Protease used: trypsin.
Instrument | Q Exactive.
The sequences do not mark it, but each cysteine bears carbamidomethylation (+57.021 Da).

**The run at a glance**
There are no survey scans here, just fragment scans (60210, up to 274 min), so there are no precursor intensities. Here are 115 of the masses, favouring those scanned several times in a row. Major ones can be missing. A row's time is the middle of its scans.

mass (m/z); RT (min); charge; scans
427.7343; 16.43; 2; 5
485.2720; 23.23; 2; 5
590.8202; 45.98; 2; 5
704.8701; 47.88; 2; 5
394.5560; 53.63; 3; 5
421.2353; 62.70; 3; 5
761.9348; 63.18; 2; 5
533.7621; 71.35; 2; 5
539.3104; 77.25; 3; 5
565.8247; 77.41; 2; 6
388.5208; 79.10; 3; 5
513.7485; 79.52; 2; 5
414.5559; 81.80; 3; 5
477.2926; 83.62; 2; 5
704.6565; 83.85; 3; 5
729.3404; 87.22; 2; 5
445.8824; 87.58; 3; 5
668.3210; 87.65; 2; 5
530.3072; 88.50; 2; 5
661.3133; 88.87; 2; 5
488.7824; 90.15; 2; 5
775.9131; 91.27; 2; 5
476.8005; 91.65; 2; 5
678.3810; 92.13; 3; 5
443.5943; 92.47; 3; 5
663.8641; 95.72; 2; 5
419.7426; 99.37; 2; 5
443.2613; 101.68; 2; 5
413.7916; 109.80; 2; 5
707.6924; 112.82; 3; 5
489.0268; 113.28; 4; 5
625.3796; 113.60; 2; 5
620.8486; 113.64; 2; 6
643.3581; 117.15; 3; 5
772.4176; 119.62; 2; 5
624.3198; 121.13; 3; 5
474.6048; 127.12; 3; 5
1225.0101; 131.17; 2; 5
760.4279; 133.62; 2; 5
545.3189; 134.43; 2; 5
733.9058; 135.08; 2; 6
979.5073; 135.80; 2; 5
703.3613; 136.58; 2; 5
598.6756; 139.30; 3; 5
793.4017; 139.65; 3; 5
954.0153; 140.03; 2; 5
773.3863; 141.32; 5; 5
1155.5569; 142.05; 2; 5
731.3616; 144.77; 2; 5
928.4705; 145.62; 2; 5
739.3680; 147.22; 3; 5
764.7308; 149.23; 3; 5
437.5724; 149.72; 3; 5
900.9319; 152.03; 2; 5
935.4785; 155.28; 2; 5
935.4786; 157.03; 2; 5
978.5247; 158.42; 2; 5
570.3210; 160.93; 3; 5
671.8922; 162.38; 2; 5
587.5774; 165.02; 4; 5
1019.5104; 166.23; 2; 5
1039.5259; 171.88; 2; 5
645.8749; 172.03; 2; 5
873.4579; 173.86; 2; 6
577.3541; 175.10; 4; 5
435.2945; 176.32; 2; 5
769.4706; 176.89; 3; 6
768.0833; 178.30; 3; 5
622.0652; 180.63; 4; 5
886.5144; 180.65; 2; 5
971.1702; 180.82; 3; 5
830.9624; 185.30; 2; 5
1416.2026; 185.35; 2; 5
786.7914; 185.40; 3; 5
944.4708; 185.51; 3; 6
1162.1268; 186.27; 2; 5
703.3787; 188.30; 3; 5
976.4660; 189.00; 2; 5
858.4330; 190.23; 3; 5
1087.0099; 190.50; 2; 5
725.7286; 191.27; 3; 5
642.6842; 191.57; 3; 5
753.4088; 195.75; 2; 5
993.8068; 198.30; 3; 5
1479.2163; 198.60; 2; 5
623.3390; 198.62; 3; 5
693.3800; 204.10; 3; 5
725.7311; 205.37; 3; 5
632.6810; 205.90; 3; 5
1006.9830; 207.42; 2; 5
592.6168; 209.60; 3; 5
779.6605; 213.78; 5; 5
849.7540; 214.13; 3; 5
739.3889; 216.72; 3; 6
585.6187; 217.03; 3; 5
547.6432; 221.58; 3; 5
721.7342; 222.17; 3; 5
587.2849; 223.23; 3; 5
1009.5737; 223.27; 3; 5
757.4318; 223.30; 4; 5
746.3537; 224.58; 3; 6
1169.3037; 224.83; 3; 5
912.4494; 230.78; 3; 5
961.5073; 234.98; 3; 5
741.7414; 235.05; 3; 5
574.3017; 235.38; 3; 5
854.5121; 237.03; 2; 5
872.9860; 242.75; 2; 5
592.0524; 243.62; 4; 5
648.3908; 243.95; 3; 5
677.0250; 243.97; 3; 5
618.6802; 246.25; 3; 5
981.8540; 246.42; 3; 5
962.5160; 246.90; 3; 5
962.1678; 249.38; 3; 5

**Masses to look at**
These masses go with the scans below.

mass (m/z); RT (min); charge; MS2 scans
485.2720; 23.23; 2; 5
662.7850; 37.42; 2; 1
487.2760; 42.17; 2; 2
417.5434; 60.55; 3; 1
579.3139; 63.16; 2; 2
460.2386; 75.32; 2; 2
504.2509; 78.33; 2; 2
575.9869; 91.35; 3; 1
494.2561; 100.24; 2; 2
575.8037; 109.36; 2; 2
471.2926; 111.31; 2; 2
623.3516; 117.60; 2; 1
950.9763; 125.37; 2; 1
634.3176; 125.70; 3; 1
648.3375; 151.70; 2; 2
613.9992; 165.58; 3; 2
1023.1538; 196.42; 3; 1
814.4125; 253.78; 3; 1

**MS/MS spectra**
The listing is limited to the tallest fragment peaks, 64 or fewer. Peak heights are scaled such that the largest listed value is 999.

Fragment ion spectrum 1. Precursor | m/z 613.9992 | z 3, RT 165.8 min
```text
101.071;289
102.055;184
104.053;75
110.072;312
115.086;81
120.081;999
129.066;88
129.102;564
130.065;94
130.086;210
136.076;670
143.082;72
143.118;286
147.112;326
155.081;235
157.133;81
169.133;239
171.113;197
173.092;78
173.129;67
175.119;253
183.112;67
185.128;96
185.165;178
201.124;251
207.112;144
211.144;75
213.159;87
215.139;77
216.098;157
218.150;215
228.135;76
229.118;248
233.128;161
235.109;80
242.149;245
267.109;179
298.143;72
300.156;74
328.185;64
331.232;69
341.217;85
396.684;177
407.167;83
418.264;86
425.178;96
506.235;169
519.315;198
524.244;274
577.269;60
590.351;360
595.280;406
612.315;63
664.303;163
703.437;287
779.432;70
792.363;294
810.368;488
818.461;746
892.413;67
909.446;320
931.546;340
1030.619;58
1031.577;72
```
Peak annotations: nothing assigned
Peptide call: unassigned

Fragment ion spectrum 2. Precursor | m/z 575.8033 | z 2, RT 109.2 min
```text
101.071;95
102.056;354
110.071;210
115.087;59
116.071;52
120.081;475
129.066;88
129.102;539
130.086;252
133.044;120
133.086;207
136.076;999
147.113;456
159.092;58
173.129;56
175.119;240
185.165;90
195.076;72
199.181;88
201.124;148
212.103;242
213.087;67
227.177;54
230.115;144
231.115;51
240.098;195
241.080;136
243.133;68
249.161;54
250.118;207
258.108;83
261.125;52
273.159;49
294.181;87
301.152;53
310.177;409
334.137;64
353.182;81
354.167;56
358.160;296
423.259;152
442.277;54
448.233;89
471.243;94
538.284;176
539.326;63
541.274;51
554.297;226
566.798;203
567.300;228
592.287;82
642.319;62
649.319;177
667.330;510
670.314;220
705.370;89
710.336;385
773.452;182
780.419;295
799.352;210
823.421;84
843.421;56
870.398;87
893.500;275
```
Peak annotations:
ion	m/z
y1 +K	147.113
y2 +Y	310.177
y3 +L	423.259
y4 +D	538.284
y5 +E	667.330
y6 +I	780.419
y7 +L	893.500
b2 +QE	258.108
y1-H2O	129.102
y1-NH3	130.086
y5-H2O	649.319
b2-H2O	240.098
b2-NH3	241.080
b3-H2O	353.182
b3-NH3	354.167
b6-H2O	710.336
b7-H2O	823.421
a1	101.071
a2	230.115
precursor-H2O++	566.798
int LI-CO	199.181
int LI	227.177
int EL	243.133
int IED	358.160
int LIED	471.243
imm E	102.056
imm Y	136.076
precursor-H2O++ isotope	567.300
Peptide call: QELIEDLYK (almost certain)

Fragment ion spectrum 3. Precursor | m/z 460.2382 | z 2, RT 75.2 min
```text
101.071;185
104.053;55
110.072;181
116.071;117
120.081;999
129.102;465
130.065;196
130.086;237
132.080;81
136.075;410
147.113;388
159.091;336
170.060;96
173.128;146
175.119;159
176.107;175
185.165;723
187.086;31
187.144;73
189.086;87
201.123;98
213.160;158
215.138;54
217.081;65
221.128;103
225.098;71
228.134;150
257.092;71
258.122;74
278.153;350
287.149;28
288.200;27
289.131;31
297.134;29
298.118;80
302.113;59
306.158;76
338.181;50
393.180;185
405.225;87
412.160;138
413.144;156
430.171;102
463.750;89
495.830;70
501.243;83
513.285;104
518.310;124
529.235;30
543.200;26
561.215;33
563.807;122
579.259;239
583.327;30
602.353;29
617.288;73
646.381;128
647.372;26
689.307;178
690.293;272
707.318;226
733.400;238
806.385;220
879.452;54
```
Peak annotations:
ion	m/z
y1 +K	147.113
y2 +M	278.153
y3 +D	393.180
y4 +W	579.259
y5 +Q	707.318
y6 +V	806.385
b2 +IV	213.160
y1-H2O	129.102
y1-NH3	130.086
y5-H2O	689.307
y5-NH3	690.293
a2	185.165
int QWD	430.171
int QWDM	561.215
imm Q	101.071
imm M	104.053
imm W	159.091
Peptide call: IVQWDMK (almost certain)

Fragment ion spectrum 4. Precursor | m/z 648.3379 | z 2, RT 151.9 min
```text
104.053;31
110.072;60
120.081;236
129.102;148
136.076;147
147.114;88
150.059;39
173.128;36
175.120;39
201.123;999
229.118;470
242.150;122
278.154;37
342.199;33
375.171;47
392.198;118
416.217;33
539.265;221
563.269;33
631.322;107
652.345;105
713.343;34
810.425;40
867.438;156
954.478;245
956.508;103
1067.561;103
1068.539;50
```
Peak annotations:
ion	m/z
y1 +K	147.114
y2 +M	278.154
y3 +N	392.198
y4 +F	539.265
y5 +I	652.345
y7 +SA	810.425
y8 +G	867.438
y9 +S	954.478
y10 +L	1067.561
b2 +DI	229.118
b3 +L	342.199
y1-H2O	129.102
y3-NH3	375.171
a2	201.123
imm M	104.053
imm F	120.081
Peptide call: DILSGSAIFNMK (almost certain)

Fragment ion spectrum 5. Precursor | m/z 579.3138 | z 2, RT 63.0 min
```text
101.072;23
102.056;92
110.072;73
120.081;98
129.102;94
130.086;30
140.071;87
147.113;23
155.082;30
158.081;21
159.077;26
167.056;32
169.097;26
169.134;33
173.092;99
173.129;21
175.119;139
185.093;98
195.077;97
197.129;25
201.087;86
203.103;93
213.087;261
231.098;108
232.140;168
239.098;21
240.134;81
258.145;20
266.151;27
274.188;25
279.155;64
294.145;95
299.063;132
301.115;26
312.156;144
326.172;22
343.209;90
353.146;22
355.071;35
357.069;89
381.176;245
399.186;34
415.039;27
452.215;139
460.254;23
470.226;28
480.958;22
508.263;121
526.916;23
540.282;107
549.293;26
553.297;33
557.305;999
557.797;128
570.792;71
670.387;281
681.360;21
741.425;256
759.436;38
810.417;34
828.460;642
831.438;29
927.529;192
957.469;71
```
Peak annotations:
ion	m/z
y1 +R	175.119
y2 +G	232.140
y4 +VE	460.254
y5 +P	557.305
y5++	279.155
y6 +L	670.387
y7 +A	741.425
y8 +S	828.460
y9 +V	927.529
b2 +ET	231.098
y5-NH3	540.282
b2-H2O	213.087
b3-H2O	312.156
b4-H2O	399.186
b5-H2O	470.226
a1	102.056
a2	203.103
precursor-NH3++	570.792
int SA	159.077
int PV-CO	169.134
int PV	197.129
int VSA-H2O	240.134
int VSA	258.145
int PVE	326.172
Peptide call: ETVSALPVEGR (almost certain)

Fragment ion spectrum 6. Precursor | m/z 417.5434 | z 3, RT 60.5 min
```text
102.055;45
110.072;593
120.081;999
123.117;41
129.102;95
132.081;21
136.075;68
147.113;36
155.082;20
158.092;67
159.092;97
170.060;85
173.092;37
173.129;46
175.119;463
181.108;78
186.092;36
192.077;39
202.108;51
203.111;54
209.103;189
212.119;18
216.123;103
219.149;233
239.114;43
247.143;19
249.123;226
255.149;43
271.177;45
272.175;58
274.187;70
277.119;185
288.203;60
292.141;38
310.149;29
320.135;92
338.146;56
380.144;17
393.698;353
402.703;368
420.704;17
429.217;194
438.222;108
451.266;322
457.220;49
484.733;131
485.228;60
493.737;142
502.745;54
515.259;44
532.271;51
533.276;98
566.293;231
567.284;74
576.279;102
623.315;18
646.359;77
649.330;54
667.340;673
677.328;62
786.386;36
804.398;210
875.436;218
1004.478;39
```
Peak annotations:
ion	m/z
y1 +R	175.119
y2 +I	288.203
y3 +Y	451.266
y4 +D	566.293
y5 +T	667.340
y6 +H	804.398
y6++	402.703
y7 +A	875.436
y7++	438.222
y8 +E	1004.478
y8++	502.745
y9++ +F	576.279
b2 +VF	247.143
y1-NH3	158.092
y2-NH3	271.177
y5-H2O	649.330
y6-H2O	786.386
y6-H2O++	393.698
y8-H2O++	493.737
b4-H2O	429.217
a2	219.149
int AH-CO	181.108
int AH	209.103
int HT	239.114
int FE-CO	249.123
int FE	277.119
int AHT-H2O	292.141
int AHT	310.149
int EAH-H2O	320.135
int EAH	338.146
int TDY	380.144
imm E	102.055
imm H	110.072
imm F	120.081
imm Y	136.075
Peptide call: VFEAHTDYIR (almost certain)

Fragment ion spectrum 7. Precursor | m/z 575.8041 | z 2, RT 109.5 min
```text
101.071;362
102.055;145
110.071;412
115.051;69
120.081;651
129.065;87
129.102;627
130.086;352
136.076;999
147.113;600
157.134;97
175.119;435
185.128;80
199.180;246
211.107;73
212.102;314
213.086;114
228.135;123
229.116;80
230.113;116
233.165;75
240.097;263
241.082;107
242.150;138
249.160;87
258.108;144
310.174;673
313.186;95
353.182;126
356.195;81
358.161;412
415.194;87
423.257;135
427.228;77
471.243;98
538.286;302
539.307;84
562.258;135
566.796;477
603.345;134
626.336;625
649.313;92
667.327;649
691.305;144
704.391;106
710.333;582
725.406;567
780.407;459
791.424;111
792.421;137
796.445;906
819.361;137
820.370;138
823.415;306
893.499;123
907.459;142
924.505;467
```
The same precursor as scan 2 and at about the same time. The peaks in common include that scan's b2, y1, y2, y3, y4, y5, y6 and y7.
Peak annotations:
ion	m/z
y1 +K	147.113
y2 +Y	310.174
y3 +L	423.257
y4 +D	538.286
y5 +E	667.327
y6 +I	780.407
y7 +L	893.499
b2 +QE	258.108
y1-H2O	129.102
y1-NH3	130.086
y5-H2O	649.313
b2-H2O	240.097
b2-NH3	241.082
b3-H2O	353.182
b6-H2O	710.333
b7-H2O	823.415
a1	101.071
a2	230.113
precursor-H2O++	566.796
int DL	229.116
int IED	358.161
int LIED	471.243
imm E	102.055
imm Y	136.076
Peptide call: QELIEDLYK (almost certain)

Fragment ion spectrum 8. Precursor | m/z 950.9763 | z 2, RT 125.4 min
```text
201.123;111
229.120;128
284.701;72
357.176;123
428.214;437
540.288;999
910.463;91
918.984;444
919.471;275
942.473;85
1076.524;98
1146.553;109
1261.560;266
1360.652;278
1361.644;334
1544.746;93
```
Peak annotations:
ion	m/z
y5	540.288
y10	1146.553
y11 +D	1261.560
y12 +V	1360.652
y14 +AI	1544.746
b2 +DI	229.120
b3 +Q	357.176
b4 +A	428.214
b12	1361.644
a2	201.123
precursor-NH3++	942.473
Peptide call: DIQAIVDAYKEDPGNPR (highly likely)

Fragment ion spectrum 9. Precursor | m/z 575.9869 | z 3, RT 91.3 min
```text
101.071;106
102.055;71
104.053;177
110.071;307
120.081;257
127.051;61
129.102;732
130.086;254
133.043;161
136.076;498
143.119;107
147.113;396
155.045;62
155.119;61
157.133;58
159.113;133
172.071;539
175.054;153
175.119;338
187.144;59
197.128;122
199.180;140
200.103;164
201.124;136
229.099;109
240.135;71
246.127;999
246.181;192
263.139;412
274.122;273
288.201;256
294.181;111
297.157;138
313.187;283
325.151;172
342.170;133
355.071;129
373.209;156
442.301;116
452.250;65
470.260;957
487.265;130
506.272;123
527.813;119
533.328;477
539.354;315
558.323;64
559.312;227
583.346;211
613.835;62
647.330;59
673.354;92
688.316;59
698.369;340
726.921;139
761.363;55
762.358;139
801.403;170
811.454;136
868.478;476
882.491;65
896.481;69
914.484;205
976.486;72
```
Peak annotations:
ion	m/z
y1 +K	147.113
y2 +V	246.181
y4 +PV	442.301
y5 +P	539.354
y9++	527.813
y11++ +GD	613.835
y13++ +LI	726.921
b2 +CI	274.122
y1-H2O	129.102
y1-NH3	130.086
a1	133.043
a2	246.127
int PPV	294.181
imm Q	101.071
imm H	110.071
Peptide call: CILIGDHHQLPPVVK (highly likely)

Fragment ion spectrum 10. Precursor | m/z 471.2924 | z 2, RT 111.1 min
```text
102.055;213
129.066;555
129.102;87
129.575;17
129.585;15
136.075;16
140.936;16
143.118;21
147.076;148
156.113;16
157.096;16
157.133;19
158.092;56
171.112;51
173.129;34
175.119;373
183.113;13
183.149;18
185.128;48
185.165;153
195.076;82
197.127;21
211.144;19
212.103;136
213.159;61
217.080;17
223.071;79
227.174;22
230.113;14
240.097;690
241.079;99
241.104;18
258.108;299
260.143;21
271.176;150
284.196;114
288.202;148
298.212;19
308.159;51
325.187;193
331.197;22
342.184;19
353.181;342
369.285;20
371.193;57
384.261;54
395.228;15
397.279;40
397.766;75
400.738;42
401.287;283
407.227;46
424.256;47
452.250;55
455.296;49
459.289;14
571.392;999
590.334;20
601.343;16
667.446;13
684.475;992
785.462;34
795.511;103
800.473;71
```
Peak annotations:
ion	m/z
y1 +R	175.119
y2 +L	288.202
y3 +L	401.287
y5 +VA	571.392
y6 +L	684.475
b2 +EQ	258.108
b3 +L	371.193
y1-NH3	158.092
y2-NH3	271.176
y3-NH3	384.261
y4-NH3	455.296
y6-NH3	667.446
y7-NH3	795.511
b2-H2O	240.097
b2-NH3	241.079
b3-H2O	353.181
b4-H2O	452.250
a1	102.055
a2	230.113
int VA-CO	143.118
int AL-CO	157.133
int VA	171.112
int AL	185.128
int LV-CO	185.165
int LV	213.159
int LL	227.174
int LVA	284.196
int ALL	298.212
int LVAL	397.279
Peptide call: EQLVALLR (almost certain)

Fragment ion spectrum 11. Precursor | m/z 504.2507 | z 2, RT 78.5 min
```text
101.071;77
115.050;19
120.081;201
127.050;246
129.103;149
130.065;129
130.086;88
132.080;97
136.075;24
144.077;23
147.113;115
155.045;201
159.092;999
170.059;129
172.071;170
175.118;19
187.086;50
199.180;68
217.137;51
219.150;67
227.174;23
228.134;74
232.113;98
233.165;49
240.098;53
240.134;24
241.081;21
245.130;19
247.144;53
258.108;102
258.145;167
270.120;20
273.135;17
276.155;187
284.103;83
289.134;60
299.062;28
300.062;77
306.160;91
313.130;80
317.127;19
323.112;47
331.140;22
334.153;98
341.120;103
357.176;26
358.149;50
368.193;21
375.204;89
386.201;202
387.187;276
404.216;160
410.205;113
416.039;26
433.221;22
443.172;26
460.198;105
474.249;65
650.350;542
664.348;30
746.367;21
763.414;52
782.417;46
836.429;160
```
Peak annotations:
ion	m/z
y1 +K	147.113
y2 +E	276.155
y3 +Q	404.216
y5 +FV	650.350
y6 +W	836.429
b2 +GN	172.071
b3 +W	358.149
y1-H2O	129.103
y1-NH3	130.086
y2-H2O	258.145
y3-H2O	386.201
y3-NH3	387.187
y6-NH3++	410.205
b2-NH3	155.045
b3-NH3	341.120
a2	144.077
int FV-CO	219.150
int VQ	228.134
int QE-H2O	240.098
int FV	247.144
int QE	258.108
int WF-CO	306.160
int WF	334.153
int VQE	357.176
int FVQ	375.204
int WFV	433.221
imm Q	101.071
imm F	120.081
imm W	159.092
Peptide call: GNWFVQEK (almost certain)

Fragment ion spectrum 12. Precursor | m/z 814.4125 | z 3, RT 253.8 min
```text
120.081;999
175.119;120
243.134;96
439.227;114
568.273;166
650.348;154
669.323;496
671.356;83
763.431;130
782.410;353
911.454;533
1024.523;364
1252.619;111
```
Peak annotations:
ion	m/z
y1 +R	175.119
y3 +YT	439.227
y4 +E	568.273
y5 +T	669.323
y6 +L	782.410
y7 +E	911.454
y8 +L	1024.523
b6	650.348
b7 +I	763.431
b12-H2O	1252.619
int LE	243.134
imm F	120.081
Peptide call: IPDNPIIFASDSFLELTEYTR (highly likely)

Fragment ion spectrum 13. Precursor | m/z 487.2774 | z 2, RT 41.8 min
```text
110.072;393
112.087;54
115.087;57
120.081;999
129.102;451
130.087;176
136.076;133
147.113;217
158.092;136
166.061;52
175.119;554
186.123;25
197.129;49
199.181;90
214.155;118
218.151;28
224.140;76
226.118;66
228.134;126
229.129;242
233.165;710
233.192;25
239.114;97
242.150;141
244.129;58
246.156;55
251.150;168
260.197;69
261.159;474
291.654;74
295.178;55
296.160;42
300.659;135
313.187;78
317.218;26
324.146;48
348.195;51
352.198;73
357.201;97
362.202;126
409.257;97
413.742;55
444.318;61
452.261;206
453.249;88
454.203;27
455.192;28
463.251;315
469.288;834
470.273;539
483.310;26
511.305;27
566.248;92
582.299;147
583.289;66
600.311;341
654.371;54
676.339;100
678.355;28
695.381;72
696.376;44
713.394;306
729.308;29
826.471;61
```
Peak annotations:
ion	m/z
y1 +K	147.113
y3 +TN	362.202
y4 +T	463.251
y5 +H	600.311
y5++	300.659
y7 +LI	826.471
y7++	413.742
b2 +FL	261.159
b4 +IH	511.305
b6 +TT	713.394
b6++	357.201
y1-H2O	129.102
y1-NH3	130.087
y2-NH3	244.129
y5-H2O	582.299
y5-NH3	583.289
y5-H2O++	291.654
y6-NH3	696.376
b6-H2O	695.381
b6-H2O++	348.195
a2	233.165
a4	483.310
int HT	239.114
int IH	251.150
int IHT	352.198
int IHTT	453.249
int HTTN	454.203
imm H	110.072
imm F	120.081
Peptide call: FLIHTTNK (almost certain)

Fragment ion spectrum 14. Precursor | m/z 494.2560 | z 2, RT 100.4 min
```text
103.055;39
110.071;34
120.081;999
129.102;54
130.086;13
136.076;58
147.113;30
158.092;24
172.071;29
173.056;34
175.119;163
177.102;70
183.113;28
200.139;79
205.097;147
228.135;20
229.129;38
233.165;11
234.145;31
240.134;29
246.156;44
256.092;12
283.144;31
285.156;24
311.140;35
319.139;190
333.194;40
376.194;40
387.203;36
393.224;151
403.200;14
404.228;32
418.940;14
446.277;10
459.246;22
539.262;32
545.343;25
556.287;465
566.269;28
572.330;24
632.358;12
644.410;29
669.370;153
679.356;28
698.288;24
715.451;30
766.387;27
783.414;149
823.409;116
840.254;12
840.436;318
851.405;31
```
Peak annotations:
ion	m/z
y1 +R	175.119
y2 +A	246.156
y3 +F	393.224
y4 +Y	556.287
y5 +I	669.370
y6 +N	783.414
y7 +G	840.436
b2 +FG	205.097
b3 +N	319.139
y1-NH3	158.092
y2-NH3	229.129
y3-NH3	376.194
y4-NH3	539.262
y6-NH3	766.387
y7-NH3	823.409
a2	177.102
int GN	172.071
int NI-CO	200.139
int NI	228.135
int YF-CO	283.144
int GNI	285.156
int YF	311.140
imm F	120.081
imm Y	136.076
Peptide call: FGNIYFAR (almost certain)

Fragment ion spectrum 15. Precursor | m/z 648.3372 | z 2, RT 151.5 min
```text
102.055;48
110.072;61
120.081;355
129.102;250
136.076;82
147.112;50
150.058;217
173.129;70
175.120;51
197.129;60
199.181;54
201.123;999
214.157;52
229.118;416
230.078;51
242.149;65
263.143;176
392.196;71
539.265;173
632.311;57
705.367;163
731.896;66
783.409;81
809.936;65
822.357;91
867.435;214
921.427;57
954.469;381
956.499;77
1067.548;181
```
The same precursor as scan 4 and at about the same time. Recurring here: that scan's b2, y1, y3, y4, y8, y9 and y10.
Peak annotations:
ion	m/z
y1 +K	147.112
y3 +NM	392.196
y4 +F	539.265
y8	867.435
y9 +S	954.469
y10 +L	1067.548
b2 +DI	229.118
y1-H2O	129.102
a2	201.123
imm F	120.081
Peptide call: DILSGSAIFNMK (almost certain)

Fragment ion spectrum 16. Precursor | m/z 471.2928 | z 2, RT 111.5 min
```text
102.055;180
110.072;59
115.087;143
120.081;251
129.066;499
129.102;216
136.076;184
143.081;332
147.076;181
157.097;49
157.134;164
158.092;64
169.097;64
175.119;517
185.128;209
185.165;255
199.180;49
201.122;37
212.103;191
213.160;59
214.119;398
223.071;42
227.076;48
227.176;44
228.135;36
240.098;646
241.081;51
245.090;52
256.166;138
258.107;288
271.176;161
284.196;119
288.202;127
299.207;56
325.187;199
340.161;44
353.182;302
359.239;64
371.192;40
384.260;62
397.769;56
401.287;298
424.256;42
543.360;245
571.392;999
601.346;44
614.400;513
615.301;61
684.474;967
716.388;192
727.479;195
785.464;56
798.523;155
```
The same precursor as scan 10 and at about the same time. Shared peaks include scan 10's b2, b3, y1, y2, y3, y5 and y6.
Peak annotations:
ion	m/z
y1 +R	175.119
y2 +L	288.202
y3 +L	401.287
y5 +VA	571.392
y6 +L	684.474
b2 +EQ	258.107
b3 +L	371.192
y1-NH3	158.092
y2-NH3	271.176
y3-NH3	384.260
b2-H2O	240.098
b2-NH3	241.081
b3-H2O	353.182
a1	102.055
int AL-CO	157.134
int AL	185.128
int LV-CO	185.165
int LL-CO	199.180
int LV	213.160
int LL	227.176
int LVA	284.196
Peptide call: EQLVALLR (highly likely)

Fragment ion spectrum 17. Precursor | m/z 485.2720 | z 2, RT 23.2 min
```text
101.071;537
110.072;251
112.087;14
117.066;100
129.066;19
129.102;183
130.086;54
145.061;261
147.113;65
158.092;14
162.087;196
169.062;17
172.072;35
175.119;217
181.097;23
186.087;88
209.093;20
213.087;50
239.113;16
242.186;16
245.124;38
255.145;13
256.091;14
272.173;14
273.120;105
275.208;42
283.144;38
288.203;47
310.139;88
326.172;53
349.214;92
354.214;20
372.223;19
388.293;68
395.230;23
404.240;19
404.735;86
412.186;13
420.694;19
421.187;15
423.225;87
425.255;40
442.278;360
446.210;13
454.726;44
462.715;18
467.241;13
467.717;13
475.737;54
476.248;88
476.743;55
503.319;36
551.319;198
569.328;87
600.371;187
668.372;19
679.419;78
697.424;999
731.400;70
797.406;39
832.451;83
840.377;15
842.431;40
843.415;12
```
Peak annotations:
ion	m/z
y1 +K	147.113
y2 +K	275.208
y3 +L	388.293
y4 +D	503.319
y5 +P	600.371
y6 +P	697.424
y6++	349.214
b2 +SG	145.061
b3 +Q	273.120
y1-H2O	129.102
y1-NH3	130.086
y6-H2O	679.419
y7-H2O++	404.240
y7-NH3++	404.735
b3-NH3	256.091
a2	117.066
a3	245.124
int PPD	310.139
int PDL	326.172
int PPDL	423.225
int PPDLK	551.319
imm Q	101.071
Peptide call: SGQPPDLKK (almost certain)

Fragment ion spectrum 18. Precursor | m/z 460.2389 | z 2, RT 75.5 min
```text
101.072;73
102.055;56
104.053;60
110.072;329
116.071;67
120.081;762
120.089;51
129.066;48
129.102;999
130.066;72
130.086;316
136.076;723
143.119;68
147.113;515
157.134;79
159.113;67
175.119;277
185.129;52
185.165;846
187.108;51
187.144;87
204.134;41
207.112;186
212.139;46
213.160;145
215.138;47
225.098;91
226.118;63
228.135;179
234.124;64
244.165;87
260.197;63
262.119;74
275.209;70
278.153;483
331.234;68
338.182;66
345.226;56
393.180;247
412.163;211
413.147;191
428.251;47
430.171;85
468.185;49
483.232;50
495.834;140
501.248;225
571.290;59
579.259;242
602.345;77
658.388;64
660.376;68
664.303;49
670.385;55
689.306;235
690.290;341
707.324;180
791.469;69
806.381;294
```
Same precursor as scan 3 and at about the same time. The peaks in common include that scan's b2, y1, y2, y3, y4, y5 and y6.
Peak annotations:
ion	m/z
y1 +K	147.113
y2 +M	278.153
y3 +D	393.180
y4 +W	579.259
y5 +Q	707.324
y6 +V	806.381
b2 +IV	213.160
y1-H2O	129.102
y1-NH3	130.086
y5-H2O	689.306
y5-NH3	690.290
a2	185.165
int QWD	430.171
imm Q	101.072
imm M	104.053
Peptide call: IVQWDMK (almost certain)

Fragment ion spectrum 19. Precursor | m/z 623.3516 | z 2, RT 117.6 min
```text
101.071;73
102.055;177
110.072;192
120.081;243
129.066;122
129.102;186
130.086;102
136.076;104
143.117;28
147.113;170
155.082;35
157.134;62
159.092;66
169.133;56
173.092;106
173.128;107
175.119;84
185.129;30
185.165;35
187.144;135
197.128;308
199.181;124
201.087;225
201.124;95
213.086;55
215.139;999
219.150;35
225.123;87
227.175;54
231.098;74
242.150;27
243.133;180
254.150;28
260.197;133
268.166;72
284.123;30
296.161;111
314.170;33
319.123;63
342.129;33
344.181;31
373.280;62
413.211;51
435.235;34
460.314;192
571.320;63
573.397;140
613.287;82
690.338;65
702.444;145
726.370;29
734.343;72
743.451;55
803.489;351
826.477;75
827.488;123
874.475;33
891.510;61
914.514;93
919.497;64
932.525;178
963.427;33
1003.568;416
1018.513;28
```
Peak annotations:
ion	m/z
y1 +K	147.113
y2 +L	260.197
y3 +L	373.280
y4 +S	460.314
y5 +I	573.397
y6 +E	702.444
y7 +T	803.489
y8 +E	932.525
y9 +A	1003.568
b2 +EI	243.133
b3 +A	314.170
y1-H2O	129.102
y1-NH3	130.086
y8-H2O	914.514
b2-H2O	225.123
b3-H2O	296.161
a1	102.055
a2	215.139
int IA-CO	157.134
int AE-CO	173.092
int IS-CO	173.128
int IA	185.129
int LL-CO	199.181
int AE	201.087
int IS	201.124
int ET-H2O	213.086
int LL	227.175
int ET	231.098
int TEI	344.181
Peptide call: EIAETEISLLK (almost certain)

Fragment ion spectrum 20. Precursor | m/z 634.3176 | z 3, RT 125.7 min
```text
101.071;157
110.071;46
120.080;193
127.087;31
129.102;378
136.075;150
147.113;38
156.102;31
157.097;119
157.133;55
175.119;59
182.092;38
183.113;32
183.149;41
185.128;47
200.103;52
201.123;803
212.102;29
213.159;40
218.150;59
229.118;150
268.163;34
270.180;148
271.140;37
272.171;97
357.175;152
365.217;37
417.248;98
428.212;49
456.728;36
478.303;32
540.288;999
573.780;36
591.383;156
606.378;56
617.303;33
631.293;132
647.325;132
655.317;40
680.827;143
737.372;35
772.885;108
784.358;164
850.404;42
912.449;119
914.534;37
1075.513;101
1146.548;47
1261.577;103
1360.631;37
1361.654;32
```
The same neutral mass as scan 8, in a different charge state and at about the same time. The peaks in common include that scan's b2, b3, b4, b12, y5, y10 and y11.
Peak annotations:
ion	m/z
y1 +R	175.119
y2 +P	272.171
y5 +PGN	540.288
y6 +D	655.317
y7 +E	784.358
y8 +K	912.449
y8++	456.728
y9 +Y	1075.513
y10 +A	1146.548
y10++	573.780
y11 +D	1261.577
y11++	631.293
y12++ +V	680.827
y13++ +I	737.372
y14++ +A	772.885
b2 +DI	229.118
b3 +Q	357.175
b4 +A	428.212
b12	1361.654
a2	201.123
int AI-CO	157.133
int AI	185.128
int QA	200.103
int NP	212.102
int IV	213.159
imm Q	101.071
imm Y	136.075
Peptide call: DIQAIVDAYKEDPGNPR (almost certain)

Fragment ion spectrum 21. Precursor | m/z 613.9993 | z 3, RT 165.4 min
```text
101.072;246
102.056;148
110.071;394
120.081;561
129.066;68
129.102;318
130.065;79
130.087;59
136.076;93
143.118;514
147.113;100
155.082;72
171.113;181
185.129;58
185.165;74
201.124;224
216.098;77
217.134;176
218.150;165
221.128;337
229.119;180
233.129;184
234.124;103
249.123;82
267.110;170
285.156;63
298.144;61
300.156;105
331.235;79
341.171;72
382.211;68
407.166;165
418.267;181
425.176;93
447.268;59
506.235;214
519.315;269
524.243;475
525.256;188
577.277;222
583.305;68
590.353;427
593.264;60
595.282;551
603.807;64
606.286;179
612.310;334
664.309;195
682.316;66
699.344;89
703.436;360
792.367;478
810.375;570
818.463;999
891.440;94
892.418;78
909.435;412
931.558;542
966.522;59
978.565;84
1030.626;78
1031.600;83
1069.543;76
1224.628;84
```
Peak annotations: nothing assigned
Peptide call: unknown

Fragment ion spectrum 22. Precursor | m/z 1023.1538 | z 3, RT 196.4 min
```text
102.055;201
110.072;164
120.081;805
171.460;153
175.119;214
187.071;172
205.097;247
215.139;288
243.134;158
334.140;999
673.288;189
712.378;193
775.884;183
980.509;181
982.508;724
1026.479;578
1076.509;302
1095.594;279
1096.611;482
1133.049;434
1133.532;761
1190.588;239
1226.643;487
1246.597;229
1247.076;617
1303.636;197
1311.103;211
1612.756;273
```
Peak annotations:
ion	m/z
y1 +R	175.119
y5	712.378
y8 +GNV	982.508
y9 +I	1095.594
y10 +M	1226.643
y17++	1026.479
y21++	1246.597
b2 +FG	205.097
b3 +E	334.140
b6-NH3	673.288
int GE	187.071
int EI-CO	215.139
int EI	243.134
imm E	102.055
imm H	110.072
imm F	120.081
Peptide call: FGEIENLNVCDNLADHMIGNVYVQFR (highly likely)

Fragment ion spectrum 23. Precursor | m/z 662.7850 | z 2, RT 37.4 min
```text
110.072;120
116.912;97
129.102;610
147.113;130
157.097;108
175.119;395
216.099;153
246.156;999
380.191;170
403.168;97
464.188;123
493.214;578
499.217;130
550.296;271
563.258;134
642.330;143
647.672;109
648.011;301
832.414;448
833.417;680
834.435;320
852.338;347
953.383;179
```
Peak annotations:
ion	m/z
y1 +R	175.119
y3 +CE	464.188
y4 +V	563.258
y6 +CE	852.338
y7 +T	953.383
b2 +GV	157.097
a2	129.102
Peptide call: GVTNTCEVCER (highly likely)

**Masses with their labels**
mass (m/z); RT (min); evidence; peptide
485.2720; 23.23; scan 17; SGQPPDLKK
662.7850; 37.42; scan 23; GVTNTCEVCER
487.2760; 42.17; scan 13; FLIHTTNK
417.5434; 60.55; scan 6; VFEAHTDYIR
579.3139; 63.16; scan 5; ETVSALPVEGR
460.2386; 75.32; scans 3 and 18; IVQWDMK
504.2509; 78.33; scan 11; GNWFVQEK
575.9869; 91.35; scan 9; CILIGDHHQLPPVVK
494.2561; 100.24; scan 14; FGNIYFAR
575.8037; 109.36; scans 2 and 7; QELIEDLYK
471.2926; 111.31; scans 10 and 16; EQLVALLR
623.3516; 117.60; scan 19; EIAETEISLLK
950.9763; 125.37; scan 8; DIQAIVDAYKEDPGNPR
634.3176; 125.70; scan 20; DIQAIVDAYKEDPGNPR
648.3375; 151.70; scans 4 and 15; DILSGSAIFNMK
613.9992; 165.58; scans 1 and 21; no label
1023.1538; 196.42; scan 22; FGEIENLNVCDNLADHMIGNVYVQFR
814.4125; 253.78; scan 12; IPDNPIIFASDSFLELTEYTR